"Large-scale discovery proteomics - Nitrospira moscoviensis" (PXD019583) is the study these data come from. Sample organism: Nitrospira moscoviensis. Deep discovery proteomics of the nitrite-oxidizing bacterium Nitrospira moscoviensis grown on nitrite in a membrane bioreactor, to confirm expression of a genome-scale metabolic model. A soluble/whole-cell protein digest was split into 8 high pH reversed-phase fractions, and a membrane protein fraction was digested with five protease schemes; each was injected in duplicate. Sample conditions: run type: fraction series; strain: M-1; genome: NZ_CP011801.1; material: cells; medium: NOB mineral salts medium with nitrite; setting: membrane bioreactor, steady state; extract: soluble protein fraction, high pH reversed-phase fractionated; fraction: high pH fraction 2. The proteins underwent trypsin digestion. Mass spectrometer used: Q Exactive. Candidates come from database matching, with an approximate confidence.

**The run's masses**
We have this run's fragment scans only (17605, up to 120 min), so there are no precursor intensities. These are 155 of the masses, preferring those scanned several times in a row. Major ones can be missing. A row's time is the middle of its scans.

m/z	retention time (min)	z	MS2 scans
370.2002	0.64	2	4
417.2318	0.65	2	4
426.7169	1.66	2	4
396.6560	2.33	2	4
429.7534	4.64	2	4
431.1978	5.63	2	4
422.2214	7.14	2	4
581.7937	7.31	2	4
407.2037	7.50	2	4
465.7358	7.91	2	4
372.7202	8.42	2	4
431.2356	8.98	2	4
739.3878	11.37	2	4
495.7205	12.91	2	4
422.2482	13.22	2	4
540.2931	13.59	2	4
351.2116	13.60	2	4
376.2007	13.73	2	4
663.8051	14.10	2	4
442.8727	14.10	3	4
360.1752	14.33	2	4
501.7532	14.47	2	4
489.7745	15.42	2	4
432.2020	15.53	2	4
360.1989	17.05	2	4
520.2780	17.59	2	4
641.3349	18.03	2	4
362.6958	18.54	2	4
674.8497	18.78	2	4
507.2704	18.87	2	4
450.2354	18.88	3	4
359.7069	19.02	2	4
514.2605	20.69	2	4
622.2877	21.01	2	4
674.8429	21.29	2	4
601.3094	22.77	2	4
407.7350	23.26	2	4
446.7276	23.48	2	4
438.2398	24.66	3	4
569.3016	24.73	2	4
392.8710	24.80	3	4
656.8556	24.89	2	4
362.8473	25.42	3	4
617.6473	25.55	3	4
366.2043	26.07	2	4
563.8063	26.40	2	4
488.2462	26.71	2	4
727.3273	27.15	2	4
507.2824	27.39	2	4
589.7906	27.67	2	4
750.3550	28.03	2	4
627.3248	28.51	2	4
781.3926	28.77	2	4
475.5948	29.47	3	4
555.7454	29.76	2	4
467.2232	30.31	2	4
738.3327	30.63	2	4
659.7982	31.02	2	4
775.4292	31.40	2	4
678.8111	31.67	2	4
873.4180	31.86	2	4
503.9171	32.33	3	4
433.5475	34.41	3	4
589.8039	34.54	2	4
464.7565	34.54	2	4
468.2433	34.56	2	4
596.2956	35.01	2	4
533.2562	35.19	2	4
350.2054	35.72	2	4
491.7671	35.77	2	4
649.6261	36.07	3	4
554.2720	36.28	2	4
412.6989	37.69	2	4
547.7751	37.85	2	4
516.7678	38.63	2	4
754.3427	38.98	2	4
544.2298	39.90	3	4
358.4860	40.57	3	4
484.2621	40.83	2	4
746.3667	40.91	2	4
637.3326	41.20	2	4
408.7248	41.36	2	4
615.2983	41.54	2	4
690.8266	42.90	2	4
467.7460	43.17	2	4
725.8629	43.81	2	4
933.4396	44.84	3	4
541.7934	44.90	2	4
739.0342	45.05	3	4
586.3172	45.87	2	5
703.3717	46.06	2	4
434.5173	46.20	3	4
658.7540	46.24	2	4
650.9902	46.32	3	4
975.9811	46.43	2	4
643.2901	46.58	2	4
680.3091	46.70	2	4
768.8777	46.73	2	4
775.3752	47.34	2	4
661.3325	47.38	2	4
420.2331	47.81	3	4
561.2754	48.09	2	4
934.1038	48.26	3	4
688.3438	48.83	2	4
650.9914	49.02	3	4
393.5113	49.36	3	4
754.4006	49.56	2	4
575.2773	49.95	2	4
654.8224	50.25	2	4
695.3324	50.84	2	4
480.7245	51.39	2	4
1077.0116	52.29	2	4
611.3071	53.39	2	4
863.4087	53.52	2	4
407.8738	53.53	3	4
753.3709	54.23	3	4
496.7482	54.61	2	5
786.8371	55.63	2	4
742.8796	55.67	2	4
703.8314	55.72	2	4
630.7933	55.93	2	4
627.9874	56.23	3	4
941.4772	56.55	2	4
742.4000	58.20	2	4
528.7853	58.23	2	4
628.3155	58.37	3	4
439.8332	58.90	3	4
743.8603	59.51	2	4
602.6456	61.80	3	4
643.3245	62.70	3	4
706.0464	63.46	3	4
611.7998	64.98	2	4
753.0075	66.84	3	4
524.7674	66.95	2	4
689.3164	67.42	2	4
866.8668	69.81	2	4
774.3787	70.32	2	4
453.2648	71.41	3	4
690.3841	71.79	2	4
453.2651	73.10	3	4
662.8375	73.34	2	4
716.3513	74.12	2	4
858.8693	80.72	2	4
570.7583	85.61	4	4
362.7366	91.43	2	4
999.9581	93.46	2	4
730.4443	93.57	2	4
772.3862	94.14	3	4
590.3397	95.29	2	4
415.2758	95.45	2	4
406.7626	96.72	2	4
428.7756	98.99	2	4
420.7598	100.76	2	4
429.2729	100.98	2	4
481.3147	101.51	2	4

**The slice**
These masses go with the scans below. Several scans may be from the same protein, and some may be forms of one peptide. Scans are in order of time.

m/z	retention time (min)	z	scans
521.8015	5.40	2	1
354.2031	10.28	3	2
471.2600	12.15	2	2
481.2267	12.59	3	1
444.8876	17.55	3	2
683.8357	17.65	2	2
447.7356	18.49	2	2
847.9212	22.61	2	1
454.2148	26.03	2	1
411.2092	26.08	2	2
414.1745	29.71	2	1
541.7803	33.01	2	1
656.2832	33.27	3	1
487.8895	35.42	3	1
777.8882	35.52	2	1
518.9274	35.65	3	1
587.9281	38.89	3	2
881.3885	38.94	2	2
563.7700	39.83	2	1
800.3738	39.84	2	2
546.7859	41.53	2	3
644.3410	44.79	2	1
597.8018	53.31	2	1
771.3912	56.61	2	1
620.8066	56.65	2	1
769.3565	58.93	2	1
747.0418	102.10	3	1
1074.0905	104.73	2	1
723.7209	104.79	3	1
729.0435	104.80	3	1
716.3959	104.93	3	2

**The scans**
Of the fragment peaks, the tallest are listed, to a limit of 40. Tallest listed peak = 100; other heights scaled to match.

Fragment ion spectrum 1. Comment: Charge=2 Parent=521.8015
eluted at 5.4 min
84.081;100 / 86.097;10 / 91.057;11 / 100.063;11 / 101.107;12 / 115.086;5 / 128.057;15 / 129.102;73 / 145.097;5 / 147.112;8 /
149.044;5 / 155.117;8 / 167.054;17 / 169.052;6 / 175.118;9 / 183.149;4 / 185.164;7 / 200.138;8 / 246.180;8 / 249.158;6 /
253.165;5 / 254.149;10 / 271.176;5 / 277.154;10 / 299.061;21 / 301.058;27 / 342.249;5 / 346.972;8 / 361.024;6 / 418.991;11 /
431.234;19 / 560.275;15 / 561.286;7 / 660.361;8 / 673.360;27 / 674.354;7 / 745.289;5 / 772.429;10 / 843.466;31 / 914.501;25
Annotation: 175.12 (y1) | 431.23 (y4) | 560.28 (y5) | 673.36 (y6) | 772.43 (y7) | 843.47 (y8) | 914.50 (y9) | 200.14 (b2) | 271.18 (b3) | 253.17 (b3-18) | 254.15 (b3-17) | 101.11 (a1) | 84.08 (imm(K-17)) | 86.10 (imm(L/I))
Suggested sequence: KAAVIEGAQR (confidence 99%)
Source protein: ATP-dependent zinc metalloprotease FtsH (ftsH, A0A0K2GHB2)

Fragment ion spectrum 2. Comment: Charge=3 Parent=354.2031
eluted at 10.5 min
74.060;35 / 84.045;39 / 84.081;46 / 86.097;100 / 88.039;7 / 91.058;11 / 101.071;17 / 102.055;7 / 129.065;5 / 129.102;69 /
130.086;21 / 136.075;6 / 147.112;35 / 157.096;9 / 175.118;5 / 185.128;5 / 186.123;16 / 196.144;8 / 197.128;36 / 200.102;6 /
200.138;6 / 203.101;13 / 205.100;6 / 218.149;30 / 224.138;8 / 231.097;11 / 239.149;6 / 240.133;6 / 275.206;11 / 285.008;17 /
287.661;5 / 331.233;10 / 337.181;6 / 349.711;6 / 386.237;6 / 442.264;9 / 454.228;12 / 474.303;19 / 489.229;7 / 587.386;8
Annotation: 147.11 (y1) | 74.06 (y1^2) | 218.15 (y2) | 331.23 (y3) | 489.23 (b5) | 129.10 (y1-18) | 130.09 (y1-17) | 200.14 (y2-18) | 442.26 (y4-17) | 84.05 (imm(Q-17)) | 84.08 (imm(K-17)) | 86.10 (imm(L/I)) | 88.04 (imm(D)) | 101.07 (imm(Q))
Suggested sequence: TSKGDIQLAK (confidence 90%)
Source protein: Phage-related protein (NITMOv2_4365, A0A0K2GIH4)

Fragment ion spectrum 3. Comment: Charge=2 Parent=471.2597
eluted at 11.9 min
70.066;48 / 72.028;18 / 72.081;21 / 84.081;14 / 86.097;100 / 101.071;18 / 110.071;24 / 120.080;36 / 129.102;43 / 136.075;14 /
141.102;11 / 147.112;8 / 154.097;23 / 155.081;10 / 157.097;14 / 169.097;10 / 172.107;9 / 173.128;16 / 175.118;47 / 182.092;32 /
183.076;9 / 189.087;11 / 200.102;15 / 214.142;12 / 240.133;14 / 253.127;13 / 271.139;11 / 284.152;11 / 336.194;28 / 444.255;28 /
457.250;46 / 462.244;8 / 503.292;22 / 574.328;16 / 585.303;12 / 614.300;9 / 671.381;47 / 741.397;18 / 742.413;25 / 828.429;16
Annotation: 175.12 (y1) | 503.29 (y4) | 574.33 (y5) | 671.38 (y6) | 336.19 (y6^2) | 742.41 (y7) | 200.10 (b2) | 271.14 (b3) | 182.09 (b2-18) | 183.08 (b2-17) | 253.13 (b3-18) | 101.07 (a1) | 172.11 (a2) | 141.10 (AP-28 internal) | 169.10 (AP internal) | 240.13 (AAP internal) | 70.07 (imm(P)) | 86.10 (imm(L/I))
Suggested sequence: QAAPASQLR (confidence 99%)
Source protein: lipopolysaccharide heptosyltransferase II (NITMOv2_3518, A0A0K2GG35)

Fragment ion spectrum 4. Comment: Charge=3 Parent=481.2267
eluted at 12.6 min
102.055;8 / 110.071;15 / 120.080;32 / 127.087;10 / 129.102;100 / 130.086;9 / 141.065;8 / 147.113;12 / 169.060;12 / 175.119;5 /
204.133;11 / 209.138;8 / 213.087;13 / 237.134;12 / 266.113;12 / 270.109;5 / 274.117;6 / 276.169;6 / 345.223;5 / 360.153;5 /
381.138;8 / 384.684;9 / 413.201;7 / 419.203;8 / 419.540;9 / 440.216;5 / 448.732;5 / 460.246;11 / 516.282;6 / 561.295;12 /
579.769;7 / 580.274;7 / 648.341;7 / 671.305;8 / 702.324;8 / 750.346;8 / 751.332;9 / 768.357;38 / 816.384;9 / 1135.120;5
Annotation: 147.11 (y1) | 204.13 (y2) | 671.31 (y6) | 768.36 (y7) | 384.68 (y7^2) | 448.73 (y8^2) | 579.77 (y10^2) | 419.20 (y11^3) | 129.10 (y1-18) | 130.09 (y1-17) | 750.35 (y7-18) | 751.33 (y7-17) | 440.22 (y8-17^2) | 169.06 (b2-18) | 266.11 (b3-18) | 381.14 (b4-18) | 102.06 (a1) | 213.09 (PD internal) | 270.11 (GPD internal) | 276.17 (FK internal) | 360.15 (PDF internal) | 110.07 (imm(H)) | 120.08 (imm(F)) | 419.54 (y11^3+i) | 580.27 (y10^2+i)
Suggested sequence: EGPDFKPSENHGK (confidence 99%)
Source protein: AmmeMemoRadiSam system protein B (NITMOv2_3296, A0A0K2GFQ7)

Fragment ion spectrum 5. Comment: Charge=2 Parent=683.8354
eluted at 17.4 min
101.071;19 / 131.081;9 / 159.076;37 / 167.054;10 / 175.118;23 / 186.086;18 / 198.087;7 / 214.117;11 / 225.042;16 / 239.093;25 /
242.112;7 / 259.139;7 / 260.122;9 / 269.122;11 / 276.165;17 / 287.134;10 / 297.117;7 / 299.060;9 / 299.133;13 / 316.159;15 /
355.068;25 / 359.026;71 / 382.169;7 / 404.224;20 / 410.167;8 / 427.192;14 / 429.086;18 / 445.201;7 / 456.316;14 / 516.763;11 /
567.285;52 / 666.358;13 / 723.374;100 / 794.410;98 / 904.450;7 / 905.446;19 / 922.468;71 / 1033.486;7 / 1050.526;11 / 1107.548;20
Annotation: 175.12 (y1) | 276.17 (y2) | 404.22 (y3) | 567.29 (y4) | 666.36 (y5) | 723.37 (y6) | 794.41 (y7) | 922.47 (y8) | 1050.53 (y9) | 1107.55 (y10) | 159.08 (b2) | 260.12 (b3) | 445.20 (b5) | 259.14 (y2-17) | 904.45 (y8-18) | 905.45 (y8-17) | 516.76 (y9-18^2) | 242.11 (b3-18) | 299.13 (b4-18) | 427.19 (b5-18) | 131.08 (a2) | 186.09 (GQ internal) | 269.12 (TGQ-18 internal) | 287.13 (TGQ internal) | 101.07 (imm(Q))
Suggested sequence: TGTGQQAGVYQTR (confidence 99%)
Source protein: Putative Lipoprotein, TraT related (NITMOv2_4833, A0A0K2GJT5)

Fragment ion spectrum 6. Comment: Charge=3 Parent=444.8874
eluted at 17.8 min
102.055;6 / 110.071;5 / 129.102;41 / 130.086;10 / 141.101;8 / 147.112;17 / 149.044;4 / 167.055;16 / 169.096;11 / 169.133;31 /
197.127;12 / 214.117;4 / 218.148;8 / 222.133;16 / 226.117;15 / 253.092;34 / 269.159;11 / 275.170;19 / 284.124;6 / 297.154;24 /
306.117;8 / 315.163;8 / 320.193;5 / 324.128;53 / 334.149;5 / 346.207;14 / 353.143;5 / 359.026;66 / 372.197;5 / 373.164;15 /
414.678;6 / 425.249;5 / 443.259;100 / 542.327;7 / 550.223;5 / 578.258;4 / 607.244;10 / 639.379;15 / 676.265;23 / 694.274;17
Annotation: 147.11 (y1) | 218.15 (y2) | 275.17 (y3) | 346.21 (y4) | 443.26 (y5) | 222.13 (y5^2) | 542.33 (y6) | 639.38 (y7) | 320.19 (y7^2) | 253.09 (b2) | 324.13 (b3) | 550.22 (b5) | 607.24 (b6) | 694.27 (b7) | 129.10 (y1-18) | 130.09 (y1-17) | 306.12 (b3-18) | 676.27 (b7-18) | 141.10 (AP-28 internal) | 169.10 (AP internal) | 169.13 (PV-28 internal) | 197.13 (PV internal) | 226.12 (PAG internal) | 284.12 (PEG internal) | 297.15 (PAGA internal) | 102.06 (imm(E)) | 110.07 (imm(H))
Suggested sequence: DHAPEGSPVPAGAK (confidence 99%)
Source protein: Uncharacterized protein (NITMOv2_0732, A0A0K2G884)

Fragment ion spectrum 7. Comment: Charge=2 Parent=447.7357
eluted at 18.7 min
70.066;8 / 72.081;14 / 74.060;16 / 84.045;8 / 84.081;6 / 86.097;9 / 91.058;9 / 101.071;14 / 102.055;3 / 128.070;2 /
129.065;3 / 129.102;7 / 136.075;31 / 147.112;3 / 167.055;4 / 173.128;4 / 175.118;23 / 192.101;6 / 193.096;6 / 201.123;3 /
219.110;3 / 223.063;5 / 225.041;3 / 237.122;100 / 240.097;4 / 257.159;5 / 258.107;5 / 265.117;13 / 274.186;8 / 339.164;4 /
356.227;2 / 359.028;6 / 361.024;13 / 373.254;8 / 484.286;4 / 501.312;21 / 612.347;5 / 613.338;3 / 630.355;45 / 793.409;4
Annotation: 175.12 (y1) | 274.19 (y2) | 373.25 (y3) | 501.31 (y4) | 630.36 (y5) | 265.12 (b2) | 257.16 (y2-17) | 356.23 (y3-17) | 484.29 (y4-17) | 612.35 (y5-18) | 74.06 (a1) | 237.12 (a2) | 240.10 (EQ-18 internal) | 258.11 (EQ internal) | 72.08 (imm(V)) | 84.05 (imm(E-18)) | 101.07 (imm(Q)) | 102.06 (imm(E)) | 136.08 (imm(Y))
Suggested sequence: TYEQVVR (confidence 99%)
Source protein: PDZ domain-containing protein (NITMOv2_0141, A0A0K2G6I2)

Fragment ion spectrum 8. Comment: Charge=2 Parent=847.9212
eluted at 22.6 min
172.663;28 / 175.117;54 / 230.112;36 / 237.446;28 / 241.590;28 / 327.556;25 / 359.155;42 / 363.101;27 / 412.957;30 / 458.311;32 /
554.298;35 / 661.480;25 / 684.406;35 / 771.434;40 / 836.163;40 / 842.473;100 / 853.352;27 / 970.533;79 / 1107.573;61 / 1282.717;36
Annotation: 175.12 (y1) | 458.31 (y4) | 684.41 (y6) | 771.43 (y7) | 842.47 (y8) | 970.53 (y9) | 1107.57 (y10) | 554.30 (y10^2) | 230.11 (b3) | 359.16 (b4)
Suggested sequence: SAAEQTHQASPEVIAR (confidence 99%)
Source protein: D-xylulose 5-phosphate/D-fructose 6-phosphate phosphoketolase (NITMOv2_3892, A0A0K2GHE8)

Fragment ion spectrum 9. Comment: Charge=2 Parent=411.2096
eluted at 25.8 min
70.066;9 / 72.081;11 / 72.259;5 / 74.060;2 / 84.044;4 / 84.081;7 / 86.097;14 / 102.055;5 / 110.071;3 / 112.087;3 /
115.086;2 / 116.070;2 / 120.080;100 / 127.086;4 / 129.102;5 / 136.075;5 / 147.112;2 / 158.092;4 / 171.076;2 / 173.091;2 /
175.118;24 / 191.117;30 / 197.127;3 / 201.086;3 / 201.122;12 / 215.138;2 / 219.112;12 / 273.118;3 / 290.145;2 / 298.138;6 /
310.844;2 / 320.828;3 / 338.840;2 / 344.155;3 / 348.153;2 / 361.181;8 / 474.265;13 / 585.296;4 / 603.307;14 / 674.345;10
Annotation: 175.12 (y1) | 290.15 (y2) | 361.18 (y3) | 474.27 (y4) | 603.31 (y5) | 674.35 (y6) | 219.11 (b2) | 348.15 (b3) | 158.09 (y1-17) | 273.12 (y2-17) | 344.16 (y3-17) | 585.30 (y5-18) | 191.12 (a2) | 173.09 (AE-28 internal) | 201.09 (AE internal) | 84.04 (imm(E-18)) | 86.10 (imm(L/I)) | 102.06 (imm(E)) | 112.09 (imm(R-17)) | 120.08 (imm(F))
Suggested sequence: FAELADR (confidence 99%)
Source protein: lipopolysaccharide heptosyltransferase II (NITMOv2_3518, A0A0K2GG35)

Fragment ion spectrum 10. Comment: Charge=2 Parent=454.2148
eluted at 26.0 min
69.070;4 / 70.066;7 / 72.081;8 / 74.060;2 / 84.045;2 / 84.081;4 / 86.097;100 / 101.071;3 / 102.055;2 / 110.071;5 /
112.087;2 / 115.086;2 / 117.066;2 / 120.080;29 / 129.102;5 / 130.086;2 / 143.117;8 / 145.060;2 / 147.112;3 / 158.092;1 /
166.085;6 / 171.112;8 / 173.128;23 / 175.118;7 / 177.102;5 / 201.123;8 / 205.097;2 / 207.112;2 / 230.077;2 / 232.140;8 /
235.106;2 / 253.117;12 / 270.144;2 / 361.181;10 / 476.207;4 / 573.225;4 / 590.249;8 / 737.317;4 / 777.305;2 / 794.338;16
Annotation: 175.12 (y1) | 232.14 (y2) | 361.18 (y3) | 476.21 (y4) | 590.25 (y5) | 737.32 (y6) | 794.34 (y7) | 171.11 (b2) | 158.09 (y1-17) | 573.23 (y5-17) | 777.31 (y7-17) | 143.12 (a2) | 177.10 (GF-28 internal) | 205.10 (GF internal) | 230.08 (ND internal) | 84.05 (imm(E-18)) | 86.10 (imm(L/I)) | 102.06 (imm(E)) | 112.09 (imm(R-17)) | 120.08 (imm(F))
Suggested sequence: IGFNDEGR (confidence 99%)
Source protein: lipopolysaccharide heptosyltransferase II (NITMOv2_3518, A0A0K2GG35)

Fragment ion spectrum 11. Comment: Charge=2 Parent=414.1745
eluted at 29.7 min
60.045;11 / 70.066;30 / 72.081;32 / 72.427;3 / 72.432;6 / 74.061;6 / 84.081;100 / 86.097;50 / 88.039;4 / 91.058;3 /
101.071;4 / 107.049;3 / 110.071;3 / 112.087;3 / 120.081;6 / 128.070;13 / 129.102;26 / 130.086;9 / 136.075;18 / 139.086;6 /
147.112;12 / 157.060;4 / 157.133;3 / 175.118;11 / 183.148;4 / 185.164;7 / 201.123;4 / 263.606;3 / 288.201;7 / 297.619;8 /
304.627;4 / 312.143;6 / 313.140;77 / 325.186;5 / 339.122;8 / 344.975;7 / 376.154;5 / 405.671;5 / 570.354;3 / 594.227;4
Annotation: none
Suggested sequence: no peptide assigned

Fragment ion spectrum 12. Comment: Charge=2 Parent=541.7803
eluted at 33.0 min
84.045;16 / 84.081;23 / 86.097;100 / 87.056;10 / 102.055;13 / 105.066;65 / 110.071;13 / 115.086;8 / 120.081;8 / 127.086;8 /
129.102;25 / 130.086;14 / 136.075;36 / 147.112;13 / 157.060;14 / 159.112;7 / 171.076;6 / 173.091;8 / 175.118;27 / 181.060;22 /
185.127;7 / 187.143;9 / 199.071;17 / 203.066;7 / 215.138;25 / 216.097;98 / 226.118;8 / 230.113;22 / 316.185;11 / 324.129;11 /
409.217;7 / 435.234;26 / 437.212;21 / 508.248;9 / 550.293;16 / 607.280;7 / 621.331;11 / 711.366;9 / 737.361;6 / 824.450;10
Annotation: none
Suggested sequence: unidentified

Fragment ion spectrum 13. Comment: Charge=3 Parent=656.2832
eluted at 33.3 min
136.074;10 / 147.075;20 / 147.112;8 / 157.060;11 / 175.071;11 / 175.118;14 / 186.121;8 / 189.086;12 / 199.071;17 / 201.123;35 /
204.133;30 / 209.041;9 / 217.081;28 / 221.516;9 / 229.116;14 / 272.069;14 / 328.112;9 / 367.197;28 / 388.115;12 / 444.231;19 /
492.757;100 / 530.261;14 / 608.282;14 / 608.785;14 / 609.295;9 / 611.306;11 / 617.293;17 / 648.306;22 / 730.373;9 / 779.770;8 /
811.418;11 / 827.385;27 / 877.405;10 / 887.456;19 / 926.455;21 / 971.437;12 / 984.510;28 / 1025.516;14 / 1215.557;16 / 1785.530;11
Annotation: none
Suggested sequence: unknown

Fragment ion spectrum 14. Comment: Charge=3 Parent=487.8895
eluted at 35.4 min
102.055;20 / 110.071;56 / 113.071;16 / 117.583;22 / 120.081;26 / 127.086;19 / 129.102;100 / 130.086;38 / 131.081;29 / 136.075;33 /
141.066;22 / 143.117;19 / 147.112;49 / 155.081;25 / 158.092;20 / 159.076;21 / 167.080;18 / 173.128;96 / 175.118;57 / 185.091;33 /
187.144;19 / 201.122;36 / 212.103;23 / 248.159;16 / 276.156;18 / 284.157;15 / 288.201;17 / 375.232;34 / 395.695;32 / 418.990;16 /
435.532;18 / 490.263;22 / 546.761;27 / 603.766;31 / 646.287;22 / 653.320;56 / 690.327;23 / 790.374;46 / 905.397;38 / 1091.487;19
Annotation: 175.12 (y1) | 375.23 (y3) | 490.26 (y4) | 653.32 (y5) | 790.37 (y6) | 395.70 (y6^2) | 905.40 (y7) | 1091.49 (y9) | 603.77 (y10^2) | 159.08 (b2) | 158.09 (y1-17) | 141.07 (b2-18) | 131.08 (a2) | 110.07 (imm(H)) | 136.08 (imm(Y))
Suggested sequence: TGPDSVDHYDLSR (confidence 99%)
Source protein: RND-type permease AcrB (acrB, A0A0K2GAM3)

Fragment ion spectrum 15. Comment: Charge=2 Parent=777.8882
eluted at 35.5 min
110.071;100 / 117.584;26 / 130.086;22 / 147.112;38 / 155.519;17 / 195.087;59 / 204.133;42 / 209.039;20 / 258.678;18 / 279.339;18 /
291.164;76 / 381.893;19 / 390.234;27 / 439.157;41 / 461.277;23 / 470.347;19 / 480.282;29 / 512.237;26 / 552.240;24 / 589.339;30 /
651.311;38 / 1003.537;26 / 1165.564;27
Annotation: 147.11 (y1) | 204.13 (y2) | 291.16 (y3) | 390.23 (y4) | 461.28 (y5) | 589.34 (y7) | 1003.54 (y11) | 195.09 (b2) | 439.16 (b4) | 552.24 (b5) | 651.31 (b6) | 512.24 (b10^2) | 1165.56 (b12) | 130.09 (y1-17) | 110.07 (imm(H))
Suggested sequence: HGDEIVTVDGAAVSGK (confidence 99%)
Source protein: PDZ domain-containing protein (NITMOv2_0141, A0A0K2G6I2)

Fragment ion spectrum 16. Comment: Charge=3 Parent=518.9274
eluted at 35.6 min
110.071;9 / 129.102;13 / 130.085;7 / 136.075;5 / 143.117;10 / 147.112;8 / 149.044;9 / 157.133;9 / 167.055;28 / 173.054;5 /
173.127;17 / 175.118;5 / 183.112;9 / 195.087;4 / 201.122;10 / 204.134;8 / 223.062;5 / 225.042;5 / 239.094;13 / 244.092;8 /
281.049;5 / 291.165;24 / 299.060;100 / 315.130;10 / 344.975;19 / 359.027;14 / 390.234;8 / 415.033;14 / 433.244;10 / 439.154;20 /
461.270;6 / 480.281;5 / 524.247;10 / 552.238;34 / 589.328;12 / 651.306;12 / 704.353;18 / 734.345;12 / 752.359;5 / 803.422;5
The same neutral mass as scan 15, in a different charge state and at about the same time. Recurring here: that scan's b5, b6, y1, y2, y3, y4, y5 and y7.
Annotation: 147.11 (y1) | 204.13 (y2) | 291.17 (y3) | 390.23 (y4) | 461.27 (y5) | 589.33 (y7) | 704.35 (y8) | 803.42 (y9) | 195.09 (b2) | 439.15 (b4) | 552.24 (b5) | 651.31 (b6) | 752.36 (b7) | 129.10 (y1-18) | 130.09 (y1-17) | 734.35 (b7-18) | 524.25 (a5) | 244.09 (DGA internal) | 315.13 (DGAA internal) | 110.07 (imm(H))
Suggested sequence: HGDEIVTVDGAAVSGK (confidence 99%)
Source protein: PDZ domain-containing protein (NITMOv2_0141, A0A0K2G6I2)

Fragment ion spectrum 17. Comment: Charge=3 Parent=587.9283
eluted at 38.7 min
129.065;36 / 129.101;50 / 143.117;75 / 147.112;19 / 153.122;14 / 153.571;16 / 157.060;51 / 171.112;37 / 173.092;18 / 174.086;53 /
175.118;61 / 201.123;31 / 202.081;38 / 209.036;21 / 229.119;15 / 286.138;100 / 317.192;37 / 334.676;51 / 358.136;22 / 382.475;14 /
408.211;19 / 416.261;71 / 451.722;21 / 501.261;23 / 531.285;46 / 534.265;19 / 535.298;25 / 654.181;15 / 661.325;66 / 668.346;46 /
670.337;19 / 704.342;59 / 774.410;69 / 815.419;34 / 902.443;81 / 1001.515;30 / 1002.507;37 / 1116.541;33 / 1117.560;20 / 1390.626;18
Annotation: 175.12 (y1) | 416.26 (y4) | 531.29 (y5) | 668.35 (y6) | 334.68 (y6^2) | 815.42 (y7) | 408.21 (y7^2) | 902.44 (y8) | 451.72 (y8^2) | 1001.52 (y9) | 501.26 (y9^2) | 1116.54 (y10) | 202.08 (b2) | 174.09 (a2) | 129.07 (GA internal) | 201.12 (DL-28 internal) | 229.12 (DL internal) | 358.14 (DNQ internal)
Suggested sequence: NSSDNQDVSFHDLGAR (confidence 99%)
Source protein: Putative Lipoprotein, TraT related (NITMOv2_4833, A0A0K2GJT5)
Likely co-fragmented peptide: AVDLIQTDAAR, charge 2, m/z 586.81; its peaks: 171.11 (b2) | 286.14 (b3) | 317.19 (y3) | 661.33 (y6) | 774.41 (y7)

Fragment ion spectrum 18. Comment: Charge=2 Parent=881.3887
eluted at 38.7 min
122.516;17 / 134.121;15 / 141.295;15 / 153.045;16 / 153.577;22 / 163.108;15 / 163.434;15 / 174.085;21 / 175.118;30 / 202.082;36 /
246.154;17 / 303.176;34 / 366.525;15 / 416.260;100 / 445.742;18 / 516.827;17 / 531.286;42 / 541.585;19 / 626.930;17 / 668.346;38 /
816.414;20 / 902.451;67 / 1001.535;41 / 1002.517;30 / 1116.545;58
Same neutral mass as scan 17, in a different charge state and at about the same time. Recurring here: scan 17's b2, y1, y4, y5, y6, y8 and y10.
Annotation: 175.12 (y1) | 246.15 (y2) | 303.18 (y3) | 416.26 (y4) | 531.29 (y5) | 668.35 (y6) | 902.45 (y8) | 1116.55 (y10) | 202.08 (b2) | 174.09 (a2)
Suggested sequence: NSSDNQDVSFHDLGAR (confidence 99%)
Source protein: Putative Lipoprotein, TraT related (NITMOv2_4833, A0A0K2GJT5)

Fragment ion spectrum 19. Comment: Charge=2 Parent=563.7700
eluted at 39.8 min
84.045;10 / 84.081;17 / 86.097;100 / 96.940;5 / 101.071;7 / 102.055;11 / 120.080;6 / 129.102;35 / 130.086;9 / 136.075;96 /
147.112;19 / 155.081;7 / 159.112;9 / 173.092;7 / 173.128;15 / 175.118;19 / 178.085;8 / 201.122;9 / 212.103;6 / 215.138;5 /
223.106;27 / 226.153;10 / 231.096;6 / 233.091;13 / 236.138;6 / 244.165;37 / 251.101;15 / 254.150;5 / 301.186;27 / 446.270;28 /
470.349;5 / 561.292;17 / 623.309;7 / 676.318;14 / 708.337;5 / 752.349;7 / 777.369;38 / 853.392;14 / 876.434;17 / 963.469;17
Annotation: 175.12 (y1) | 446.27 (y4) | 561.29 (y5) | 676.32 (y6) | 777.37 (y7) | 876.43 (y8) | 963.47 (y9) | 251.10 (b2) | 233.09 (b2-18) | 223.11 (a2) | 173.13 (VT-28 internal) | 201.12 (VT internal) | 215.14 (LT internal) | 86.10 (imm(L/I)) | 136.08 (imm(Y))
Suggested sequence: YSVTDDGLTR (confidence 99%)
Source protein: D-xylulose 5-phosphate/D-fructose 6-phosphate phosphoketolase (NITMOv2_3892, A0A0K2GHE8)

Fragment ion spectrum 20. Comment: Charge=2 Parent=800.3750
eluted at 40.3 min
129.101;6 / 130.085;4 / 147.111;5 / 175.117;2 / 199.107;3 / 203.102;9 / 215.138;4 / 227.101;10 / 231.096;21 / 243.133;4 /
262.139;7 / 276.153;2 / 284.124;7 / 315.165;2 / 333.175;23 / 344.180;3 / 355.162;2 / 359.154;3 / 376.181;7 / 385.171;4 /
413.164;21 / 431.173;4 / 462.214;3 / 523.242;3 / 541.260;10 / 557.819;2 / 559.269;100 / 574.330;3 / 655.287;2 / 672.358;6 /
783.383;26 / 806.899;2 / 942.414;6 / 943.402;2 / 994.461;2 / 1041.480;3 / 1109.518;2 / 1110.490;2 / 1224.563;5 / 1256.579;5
Annotation: none
Suggested sequence: no peptide assigned

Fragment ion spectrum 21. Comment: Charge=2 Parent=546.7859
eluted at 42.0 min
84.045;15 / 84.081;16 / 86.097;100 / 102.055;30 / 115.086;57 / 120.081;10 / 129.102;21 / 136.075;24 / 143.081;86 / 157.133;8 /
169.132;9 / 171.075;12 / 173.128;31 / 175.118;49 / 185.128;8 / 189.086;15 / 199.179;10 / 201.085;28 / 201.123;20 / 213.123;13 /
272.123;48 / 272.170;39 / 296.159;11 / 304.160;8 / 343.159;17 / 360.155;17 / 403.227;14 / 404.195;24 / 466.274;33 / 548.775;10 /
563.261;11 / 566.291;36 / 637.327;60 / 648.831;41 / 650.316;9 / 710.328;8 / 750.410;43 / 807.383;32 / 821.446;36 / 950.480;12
Annotation: 175.12 (y1) | 304.16 (y2) | 403.23 (y3) | 566.29 (y4) | 637.33 (y5) | 750.41 (y6) | 821.45 (y7) | 950.48 (y8) | 143.08 (b2) | 272.12 (b3) | 343.16 (b4) | 115.09 (a2) | 157.13 (AL-28 internal) | 185.13 (AL internal) | 201.09 (AE internal) | 84.05 (imm(E-18)) | 86.10 (imm(L/I)) | 102.06 (imm(E)) | 136.08 (imm(Y))
Suggested sequence: AAEALAYVER (confidence 99%)
Source protein: Phosphoribosylamine--glycine ligase (purD, A0A0K2GC88)

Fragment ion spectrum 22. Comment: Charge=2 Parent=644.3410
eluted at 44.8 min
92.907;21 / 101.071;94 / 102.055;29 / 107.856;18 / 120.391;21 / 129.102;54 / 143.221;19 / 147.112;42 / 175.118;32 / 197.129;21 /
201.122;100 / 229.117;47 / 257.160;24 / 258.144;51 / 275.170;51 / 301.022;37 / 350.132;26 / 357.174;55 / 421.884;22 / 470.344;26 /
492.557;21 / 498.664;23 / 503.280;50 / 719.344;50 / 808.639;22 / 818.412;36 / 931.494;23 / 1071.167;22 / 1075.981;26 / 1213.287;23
Annotation: 147.11 (y1) | 275.17 (y2) | 503.28 (y4) | 719.34 (y6) | 818.41 (y7) | 931.49 (y8) | 229.12 (b2) | 357.17 (b3) | 129.10 (y1-18) | 257.16 (y2-18) | 258.14 (y2-17) | 201.12 (a2) | 101.07 (imm(Q)) | 102.06 (imm(E))
Suggested sequence: VEQLVTDLDQK (confidence 99%)
Source protein: AmmeMemoRadiSam system protein B (NITMOv2_3296, A0A0K2GFQ7)

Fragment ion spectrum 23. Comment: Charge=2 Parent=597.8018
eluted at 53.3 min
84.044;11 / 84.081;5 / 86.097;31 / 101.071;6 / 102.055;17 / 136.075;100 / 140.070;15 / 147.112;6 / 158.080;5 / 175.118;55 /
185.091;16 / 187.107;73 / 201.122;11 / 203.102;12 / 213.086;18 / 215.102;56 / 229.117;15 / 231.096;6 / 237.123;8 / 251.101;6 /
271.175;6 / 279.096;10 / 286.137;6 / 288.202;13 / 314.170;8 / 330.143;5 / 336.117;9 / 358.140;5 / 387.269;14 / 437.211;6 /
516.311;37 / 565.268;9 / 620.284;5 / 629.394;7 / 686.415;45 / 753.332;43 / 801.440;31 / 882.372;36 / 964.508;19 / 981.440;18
Annotation: 175.12 (y1) | 288.20 (y2) | 387.27 (y3) | 516.31 (y4) | 629.39 (y5) | 686.42 (y6) | 801.44 (y7) | 964.51 (y8) | 231.10 (b2) | 271.18 (y2-17) | 213.09 (b2-18) | 102.06 (a1) | 203.10 (a2) | 201.12 (EV-28 internal) | 229.12 (EV internal) | 251.10 (YD-28 internal) | 279.10 (YD internal) | 286.14 (DGI internal) | 336.12 (YDG internal) | 84.04 (imm(E-18)) | 86.10 (imm(L/I)) | 136.08 (imm(Y))
Suggested sequence: ETYDGIEVIR (confidence 99%)
Source protein: Putative UDP-alpha-N-acetylglucosamine 3-alpha-N-acetyl-L-fucosaminyltransferase (NITMOv2_3490, A0A0K2GGZ6)

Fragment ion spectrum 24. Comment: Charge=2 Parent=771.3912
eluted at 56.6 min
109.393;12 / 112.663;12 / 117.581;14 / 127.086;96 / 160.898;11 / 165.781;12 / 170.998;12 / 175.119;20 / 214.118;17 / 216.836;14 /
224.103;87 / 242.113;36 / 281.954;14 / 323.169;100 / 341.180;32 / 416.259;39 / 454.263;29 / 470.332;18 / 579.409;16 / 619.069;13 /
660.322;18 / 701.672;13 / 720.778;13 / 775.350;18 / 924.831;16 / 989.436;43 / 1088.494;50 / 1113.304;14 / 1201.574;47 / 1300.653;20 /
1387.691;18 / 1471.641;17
Annotation: 175.12 (y1) | 416.26 (y3) | 660.32 (y5) | 775.35 (y6) | 989.44 (y8) | 1088.49 (y9) | 1201.57 (y10) | 1300.65 (y11) | 1387.69 (y12) | 242.11 (b2) | 341.18 (b3) | 454.26 (b4) | 224.10 (b2-18) | 323.17 (b3-18) | 127.09 (a1) | 214.12 (a2)
Suggested sequence: [Carbamidomethyl]-PSVLVVDDEDQIR (confidence 80%)
Source protein: Signal transduction response regulator, receiver domain (NITMOv2_0172, A0A0K2G7M4), if the peptide is right

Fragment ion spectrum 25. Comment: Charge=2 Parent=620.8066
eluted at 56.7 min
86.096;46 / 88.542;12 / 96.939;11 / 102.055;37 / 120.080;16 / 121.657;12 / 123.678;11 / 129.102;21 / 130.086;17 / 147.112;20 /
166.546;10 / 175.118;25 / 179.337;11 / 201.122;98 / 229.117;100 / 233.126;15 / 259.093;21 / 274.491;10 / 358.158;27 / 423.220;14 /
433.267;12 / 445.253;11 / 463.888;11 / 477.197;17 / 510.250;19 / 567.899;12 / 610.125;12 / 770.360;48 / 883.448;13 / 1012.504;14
Annotation: 147.11 (y1) | 423.22 (y3) | 510.25 (y4) | 770.36 (y6) | 883.45 (y7) | 1012.50 (y8) | 229.12 (b2) | 358.16 (b3) | 129.10 (y1-18) | 130.09 (y1-17) | 201.12 (a2) | 259.09 (EE internal) | 477.20 (PYSE internal) | 86.10 (imm(L/I)) | 102.06 (imm(E)) | 120.08 (imm(F))
Suggested sequence: VEELPYSEFK (confidence 99%)
Source protein: ATP-dependent zinc metalloprotease FtsH (ftsH, A0A0K2GHB2)

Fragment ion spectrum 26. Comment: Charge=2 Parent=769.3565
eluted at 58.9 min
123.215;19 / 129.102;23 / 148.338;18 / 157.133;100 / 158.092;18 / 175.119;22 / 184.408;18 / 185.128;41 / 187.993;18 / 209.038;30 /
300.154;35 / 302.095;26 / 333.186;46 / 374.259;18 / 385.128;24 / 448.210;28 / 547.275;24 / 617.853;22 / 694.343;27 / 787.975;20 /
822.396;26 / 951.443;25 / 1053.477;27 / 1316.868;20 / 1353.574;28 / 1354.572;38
Annotation: 175.12 (y1) | 333.19 (y3) | 448.21 (y4) | 547.28 (y5) | 694.34 (y6) | 822.40 (y7) | 951.44 (y8) | 1353.57 (y12) | 185.13 (b2) | 300.15 (b3) | 158.09 (y1-17) | 157.13 (a2) | 302.10 (DDA internal) | 1354.57 (y12+i)
Suggested sequence: AIDDATEQFVDASR (confidence 99%)
Source protein: Cobalamin B12-binding/Radical SAM family protein (NITMOv2_4835, A0A0K2GJS1)

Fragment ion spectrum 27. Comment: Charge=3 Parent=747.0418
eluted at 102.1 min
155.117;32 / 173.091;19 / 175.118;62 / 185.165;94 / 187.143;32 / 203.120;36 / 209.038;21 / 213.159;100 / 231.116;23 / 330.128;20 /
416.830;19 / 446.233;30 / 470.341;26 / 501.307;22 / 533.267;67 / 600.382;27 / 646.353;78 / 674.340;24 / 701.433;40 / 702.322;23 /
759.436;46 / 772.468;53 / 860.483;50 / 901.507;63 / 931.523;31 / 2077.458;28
Annotation: 175.12 (y1) | 446.23 (y4) | 533.27 (y5) | 646.35 (y6) | 759.44 (y7) | 860.48 (y8) | 931.52 (y9) | 231.12 (b2) | 702.32 (b7-17) | 203.12 (a2) | 173.09 (AT internal)
Suggested sequence: VMFAGNVGAAQDFATILSAAER (confidence 90%)
Source protein: Putative UDP-alpha-N-acetylglucosamine 3-alpha-N-acetyl-L-fucosaminyltransferase (NITMOv2_3490, A0A0K2GGZ6)

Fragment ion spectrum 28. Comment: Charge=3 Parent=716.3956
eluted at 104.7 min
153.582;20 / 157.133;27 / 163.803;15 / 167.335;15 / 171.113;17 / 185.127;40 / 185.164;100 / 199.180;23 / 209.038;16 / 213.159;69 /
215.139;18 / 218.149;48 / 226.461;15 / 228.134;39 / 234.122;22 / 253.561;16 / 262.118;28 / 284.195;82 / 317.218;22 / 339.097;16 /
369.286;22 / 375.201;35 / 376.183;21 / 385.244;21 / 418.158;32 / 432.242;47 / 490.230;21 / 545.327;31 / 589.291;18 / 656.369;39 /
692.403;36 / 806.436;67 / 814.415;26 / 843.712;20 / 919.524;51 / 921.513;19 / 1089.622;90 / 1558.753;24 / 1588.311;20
Annotation: 218.15 (y2) | 317.22 (y3) | 432.24 (y4) | 545.33 (y5) | 692.40 (y6) | 806.44 (y7) | 919.52 (y8) | 1089.62 (y10) | 213.16 (b2) | 284.20 (b3) | 814.42 (b9) | 185.16 (a2) | 157.13 (IA-28 internal) | 171.11 (IG internal) | 185.13 (IA internal) | 215.14 (IT internal) | 228.13 (LN internal) | 234.12 (NF-28 internal) | 262.12 (NF internal) | 375.20 (LNF internal) | 376.18 (FLD internal) | 490.23 (NFLD internal)
Suggested sequence: VIAITGGSDMIGILNFLDVAK (confidence 99%)
Source protein: Signal transduction response regulator, receiver domain (NITMOv2_0172, A0A0K2G7M4)

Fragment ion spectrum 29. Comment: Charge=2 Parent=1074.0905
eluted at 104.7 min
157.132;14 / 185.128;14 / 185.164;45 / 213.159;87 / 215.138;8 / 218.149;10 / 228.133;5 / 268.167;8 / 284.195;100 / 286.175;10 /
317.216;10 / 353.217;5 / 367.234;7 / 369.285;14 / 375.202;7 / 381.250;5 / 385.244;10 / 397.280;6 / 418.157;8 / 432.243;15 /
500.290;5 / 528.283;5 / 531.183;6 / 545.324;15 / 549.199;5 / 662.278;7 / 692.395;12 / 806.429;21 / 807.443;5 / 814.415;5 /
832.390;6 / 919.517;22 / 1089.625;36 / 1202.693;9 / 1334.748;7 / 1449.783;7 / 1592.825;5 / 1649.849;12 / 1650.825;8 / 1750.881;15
The same neutral mass as scan 28, at another charge and at about the same time. Shared peaks include that scan's y2, y3, y4, y5, y6, y7, y8 and y10.
Annotation: 218.15 (y2) | 317.22 (y3) | 432.24 (y4) | 545.32 (y5) | 692.40 (y6) | 806.43 (y7) | 919.52 (y8) | 1089.63 (y10) | 1202.69 (y11) | 1592.83 (y15) | 1649.85 (y16) | 1750.88 (y17) | 213.16 (b2) | 284.20 (b3) | 397.28 (b4) | 814.42 (b9) | 185.16 (a2) | 369.29 (a4) | 157.13 (IA-28 internal) | 185.13 (IA internal) | 215.14 (IT internal) | 228.13 (LN internal) | 286.18 (AIT internal) | 375.20 (LNF internal)
Suggested sequence: VIAITGGSDMIGILNFLDVAK (confidence 99%)
Source protein: Signal transduction response regulator, receiver domain (NITMOv2_0172, A0A0K2G7M4)

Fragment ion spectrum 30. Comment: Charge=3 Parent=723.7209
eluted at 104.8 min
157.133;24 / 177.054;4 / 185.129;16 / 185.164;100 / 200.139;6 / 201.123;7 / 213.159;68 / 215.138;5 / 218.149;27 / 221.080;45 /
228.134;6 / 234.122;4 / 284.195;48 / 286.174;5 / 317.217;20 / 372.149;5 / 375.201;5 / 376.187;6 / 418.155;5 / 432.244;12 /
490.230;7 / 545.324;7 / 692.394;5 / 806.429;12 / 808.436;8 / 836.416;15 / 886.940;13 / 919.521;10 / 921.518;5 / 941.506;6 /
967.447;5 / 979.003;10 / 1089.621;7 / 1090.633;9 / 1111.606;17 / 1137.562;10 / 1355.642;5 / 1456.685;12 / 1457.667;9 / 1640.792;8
Against scan 29, the neutral mass is about 21.97 Da heavier. Recurring here: scan 29's y2, y3, y4, y5, y6, y7, y8 and y10.
Annotation: 218.15 (y2) | 317.22 (y3) | 432.24 (y4) | 545.32 (y5) | 692.39 (y6) | 806.43 (y7) | 919.52 (y8) | 1089.62 (y10) | 886.94 (y17^2) | 979.00 (y19^2) | 213.16 (b2) | 284.20 (b3) | 836.42 (b9) | 967.45 (b10) | 1137.56 (b12) | 200.14 (y2-18) | 201.12 (y2-17) | 185.16 (a2) | 157.13 (IA-28 internal) | 185.13 (IA internal) | 215.14 (IT internal) | 228.13 (LN internal) | 286.17 (AIT internal) | 375.20 (LNF internal) | 376.19 (FLD internal) | 490.23 (NFLD internal) | 1090.63 (y10+i)
Suggested sequence: VIAITGGSDMIGILNFLDVAK and a sodium ion in place of a proton (+21.982 Da), position not fixed by the fragments (confidence 90%)
Source protein: Signal transduction response regulator, receiver domain (NITMOv2_0172, A0A0K2G7M4)

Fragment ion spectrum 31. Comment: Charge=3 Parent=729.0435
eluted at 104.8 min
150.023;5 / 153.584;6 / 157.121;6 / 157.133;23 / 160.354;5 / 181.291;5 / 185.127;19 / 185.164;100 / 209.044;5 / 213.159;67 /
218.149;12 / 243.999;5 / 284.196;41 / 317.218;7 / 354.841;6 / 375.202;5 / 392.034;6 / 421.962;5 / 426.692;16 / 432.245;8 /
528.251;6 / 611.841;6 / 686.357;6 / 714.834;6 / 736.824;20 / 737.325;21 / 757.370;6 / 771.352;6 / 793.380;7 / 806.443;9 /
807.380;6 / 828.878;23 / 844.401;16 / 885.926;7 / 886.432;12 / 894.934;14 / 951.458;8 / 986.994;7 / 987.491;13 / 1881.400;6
Annotation: 218.15 (y2) | 317.22 (y3) | 432.25 (y4) | 806.44 (y7) | 844.40 (y16^2) | 894.93 (y17^2) | 951.46 (y18^2) | 986.99 (y19^2) | 213.16 (b2) | 284.20 (b3) | 807.38 (y15-17^2) | 885.93 (y17-18^2) | 185.16 (a2) | 157.13 (IA-28 internal) | 185.13 (IA internal) | 375.20 (LNF internal) | 886.43 (y17-18^2+i) | 987.49 (y19^2+i)
Suggested sequence: VIAITGGSDMIGILNFLDVAK with a calcium ion in place of two protons (+37.947 Da); the site is not settled (confidence 40%)
Source protein: Signal transduction response regulator, receiver domain (NITMOv2_0172, A0A0K2G7M4), if the peptide is right

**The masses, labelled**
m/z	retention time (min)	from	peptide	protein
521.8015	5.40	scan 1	KAAVIEGAQR	ftsH
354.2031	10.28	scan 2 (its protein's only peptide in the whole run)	TSKGDIQLAK	Phage-related protein (A0A0K2GIH4) (rests on one peptide)
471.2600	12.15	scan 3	QAAPASQLR	lipopolysaccharide heptosyltransferase II (A0A0K2GG35)
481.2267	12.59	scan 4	EGPDFKPSENHGK	AmmeMemoRadiSam system protein B (A0A0K2GFQ7)
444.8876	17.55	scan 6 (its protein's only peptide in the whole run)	DHAPEGSPVPAGAK	Uncharacterized protein (A0A0K2G884) (rests on one peptide)
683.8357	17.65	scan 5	TGTGQQAGVYQTR	Putative Lipoprotein, TraT related (A0A0K2GJT5)
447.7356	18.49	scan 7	TYEQVVR	PDZ domain-containing protein (A0A0K2G6I2)
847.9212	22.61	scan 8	SAAEQTHQASPEVIAR	D-xylulose 5-phosphate/D-fructose 6-phosphate phosphoketolase (A0A0K2GHE8)
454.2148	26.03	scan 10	IGFNDEGR	lipopolysaccharide heptosyltransferase II (A0A0K2GG35)
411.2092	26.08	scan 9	FAELADR	lipopolysaccharide heptosyltransferase II (A0A0K2GG35)
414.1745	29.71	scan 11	unassigned	-
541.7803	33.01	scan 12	unassigned	-
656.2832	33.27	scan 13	unassigned	-
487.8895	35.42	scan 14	TGPDSVDHYDLSR	acrB
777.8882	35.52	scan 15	HGDEIVTVDGAAVSGK	PDZ domain-containing protein (A0A0K2G6I2)
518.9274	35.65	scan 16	HGDEIVTVDGAAVSGK	PDZ domain-containing protein (A0A0K2G6I2)
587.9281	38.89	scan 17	NSSDNQDVSFHDLGAR	Putative Lipoprotein, TraT related (A0A0K2GJT5)
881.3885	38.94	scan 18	NSSDNQDVSFHDLGAR	Putative Lipoprotein, TraT related (A0A0K2GJT5)
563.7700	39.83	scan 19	YSVTDDGLTR	D-xylulose 5-phosphate/D-fructose 6-phosphate phosphoketolase (A0A0K2GHE8)
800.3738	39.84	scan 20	unassigned	-
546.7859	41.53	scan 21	AAEALAYVER	purD
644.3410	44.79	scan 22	VEQLVTDLDQK	AmmeMemoRadiSam system protein B (A0A0K2GFQ7)
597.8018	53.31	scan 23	ETYDGIEVIR	Putative UDP-alpha-N-acetylglucosamine 3-alpha-N-acetyl-L-fucosaminyltransferase (A0A0K2GGZ6)
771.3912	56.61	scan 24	[Carbamidomethyl]-PSVLVVDDEDQIR (uncertain)	Signal transduction response regulator, receiver domain (A0A0K2G7M4), if the peptide is right
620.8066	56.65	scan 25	VEELPYSEFK	ftsH
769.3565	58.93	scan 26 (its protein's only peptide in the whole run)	AIDDATEQFVDASR	Cobalamin B12-binding/Radical SAM family protein (A0A0K2GJS1) (rests on one peptide)
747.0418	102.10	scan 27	VMFAGNVGAAQDFATILSAAER	Putative UDP-alpha-N-acetylglucosamine 3-alpha-N-acetyl-L-fucosaminyltransferase (A0A0K2GGZ6)
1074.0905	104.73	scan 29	VIAITGGSDMIGILNFLDVAK	Signal transduction response regulator, receiver domain (A0A0K2G7M4)
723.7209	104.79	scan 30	VIAITGGSDMIGILNFLDVAK plus a sodium ion in place of a proton (+21.982 Da), site not determined	Signal transduction response regulator, receiver domain (A0A0K2G7M4)
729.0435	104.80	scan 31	VIAITGGSDMIGILNFLDVAK plus a calcium ion in place of two protons (+37.947 Da), site not determined (only a guess)	Signal transduction response regulator, receiver domain (A0A0K2G7M4), if the peptide is right
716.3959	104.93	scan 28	VIAITGGSDMIGILNFLDVAK	Signal transduction response regulator, receiver domain (A0A0K2G7M4)

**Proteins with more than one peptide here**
- Scans 1 and 25: 2 peptides of ATP-dependent zinc metalloprotease FtsH (ftsH, A0A0K2GHB2). These scans cover residues 32-41 and 573-582 of its 601 residues.
- Scans 3, 9 and 10: 3 peptides of lipopolysaccharide heptosyltransferase II (NITMOv2_3518, A0A0K2GG35). These scans cover residues 105-112, 196-202 and 335-343 of its 345 residues.
- Scans 4 and 22: 2 peptides of AmmeMemoRadiSam system protein B (NITMOv2_3296, A0A0K2GFQ7). These scans cover residues 83-93 and 146-158 of its 414 residues.
- Scans 5, 17 and 18: 2 peptides of Putative Lipoprotein, TraT related (NITMOv2_4833, A0A0K2GJT5). These scans cover residues 48-63 and 193-205 of its 236 residues.
- Scans 7, 15 and 16: 2 peptides of PDZ domain-containing protein (NITMOv2_0141, A0A0K2G6I2). These scans cover residues 82-104 of its 150 residues.
- Scans 8 and 19: 2 peptides of D-xylulose 5-phosphate/D-fructose 6-phosphate phosphoketolase (NITMOv2_3892, A0A0K2GHE8). These scans cover residues 160-169 and 706-721 of its 822 residues.
- Scans 23 and 27: 2 peptides of Putative UDP-alpha-N-acetylglucosamine 3-alpha-N-acetyl-L-fucosaminyltransferase (NITMOv2_3490, A0A0K2GGZ6). These scans cover residues 57-66 and 225-246 of its 421 residues.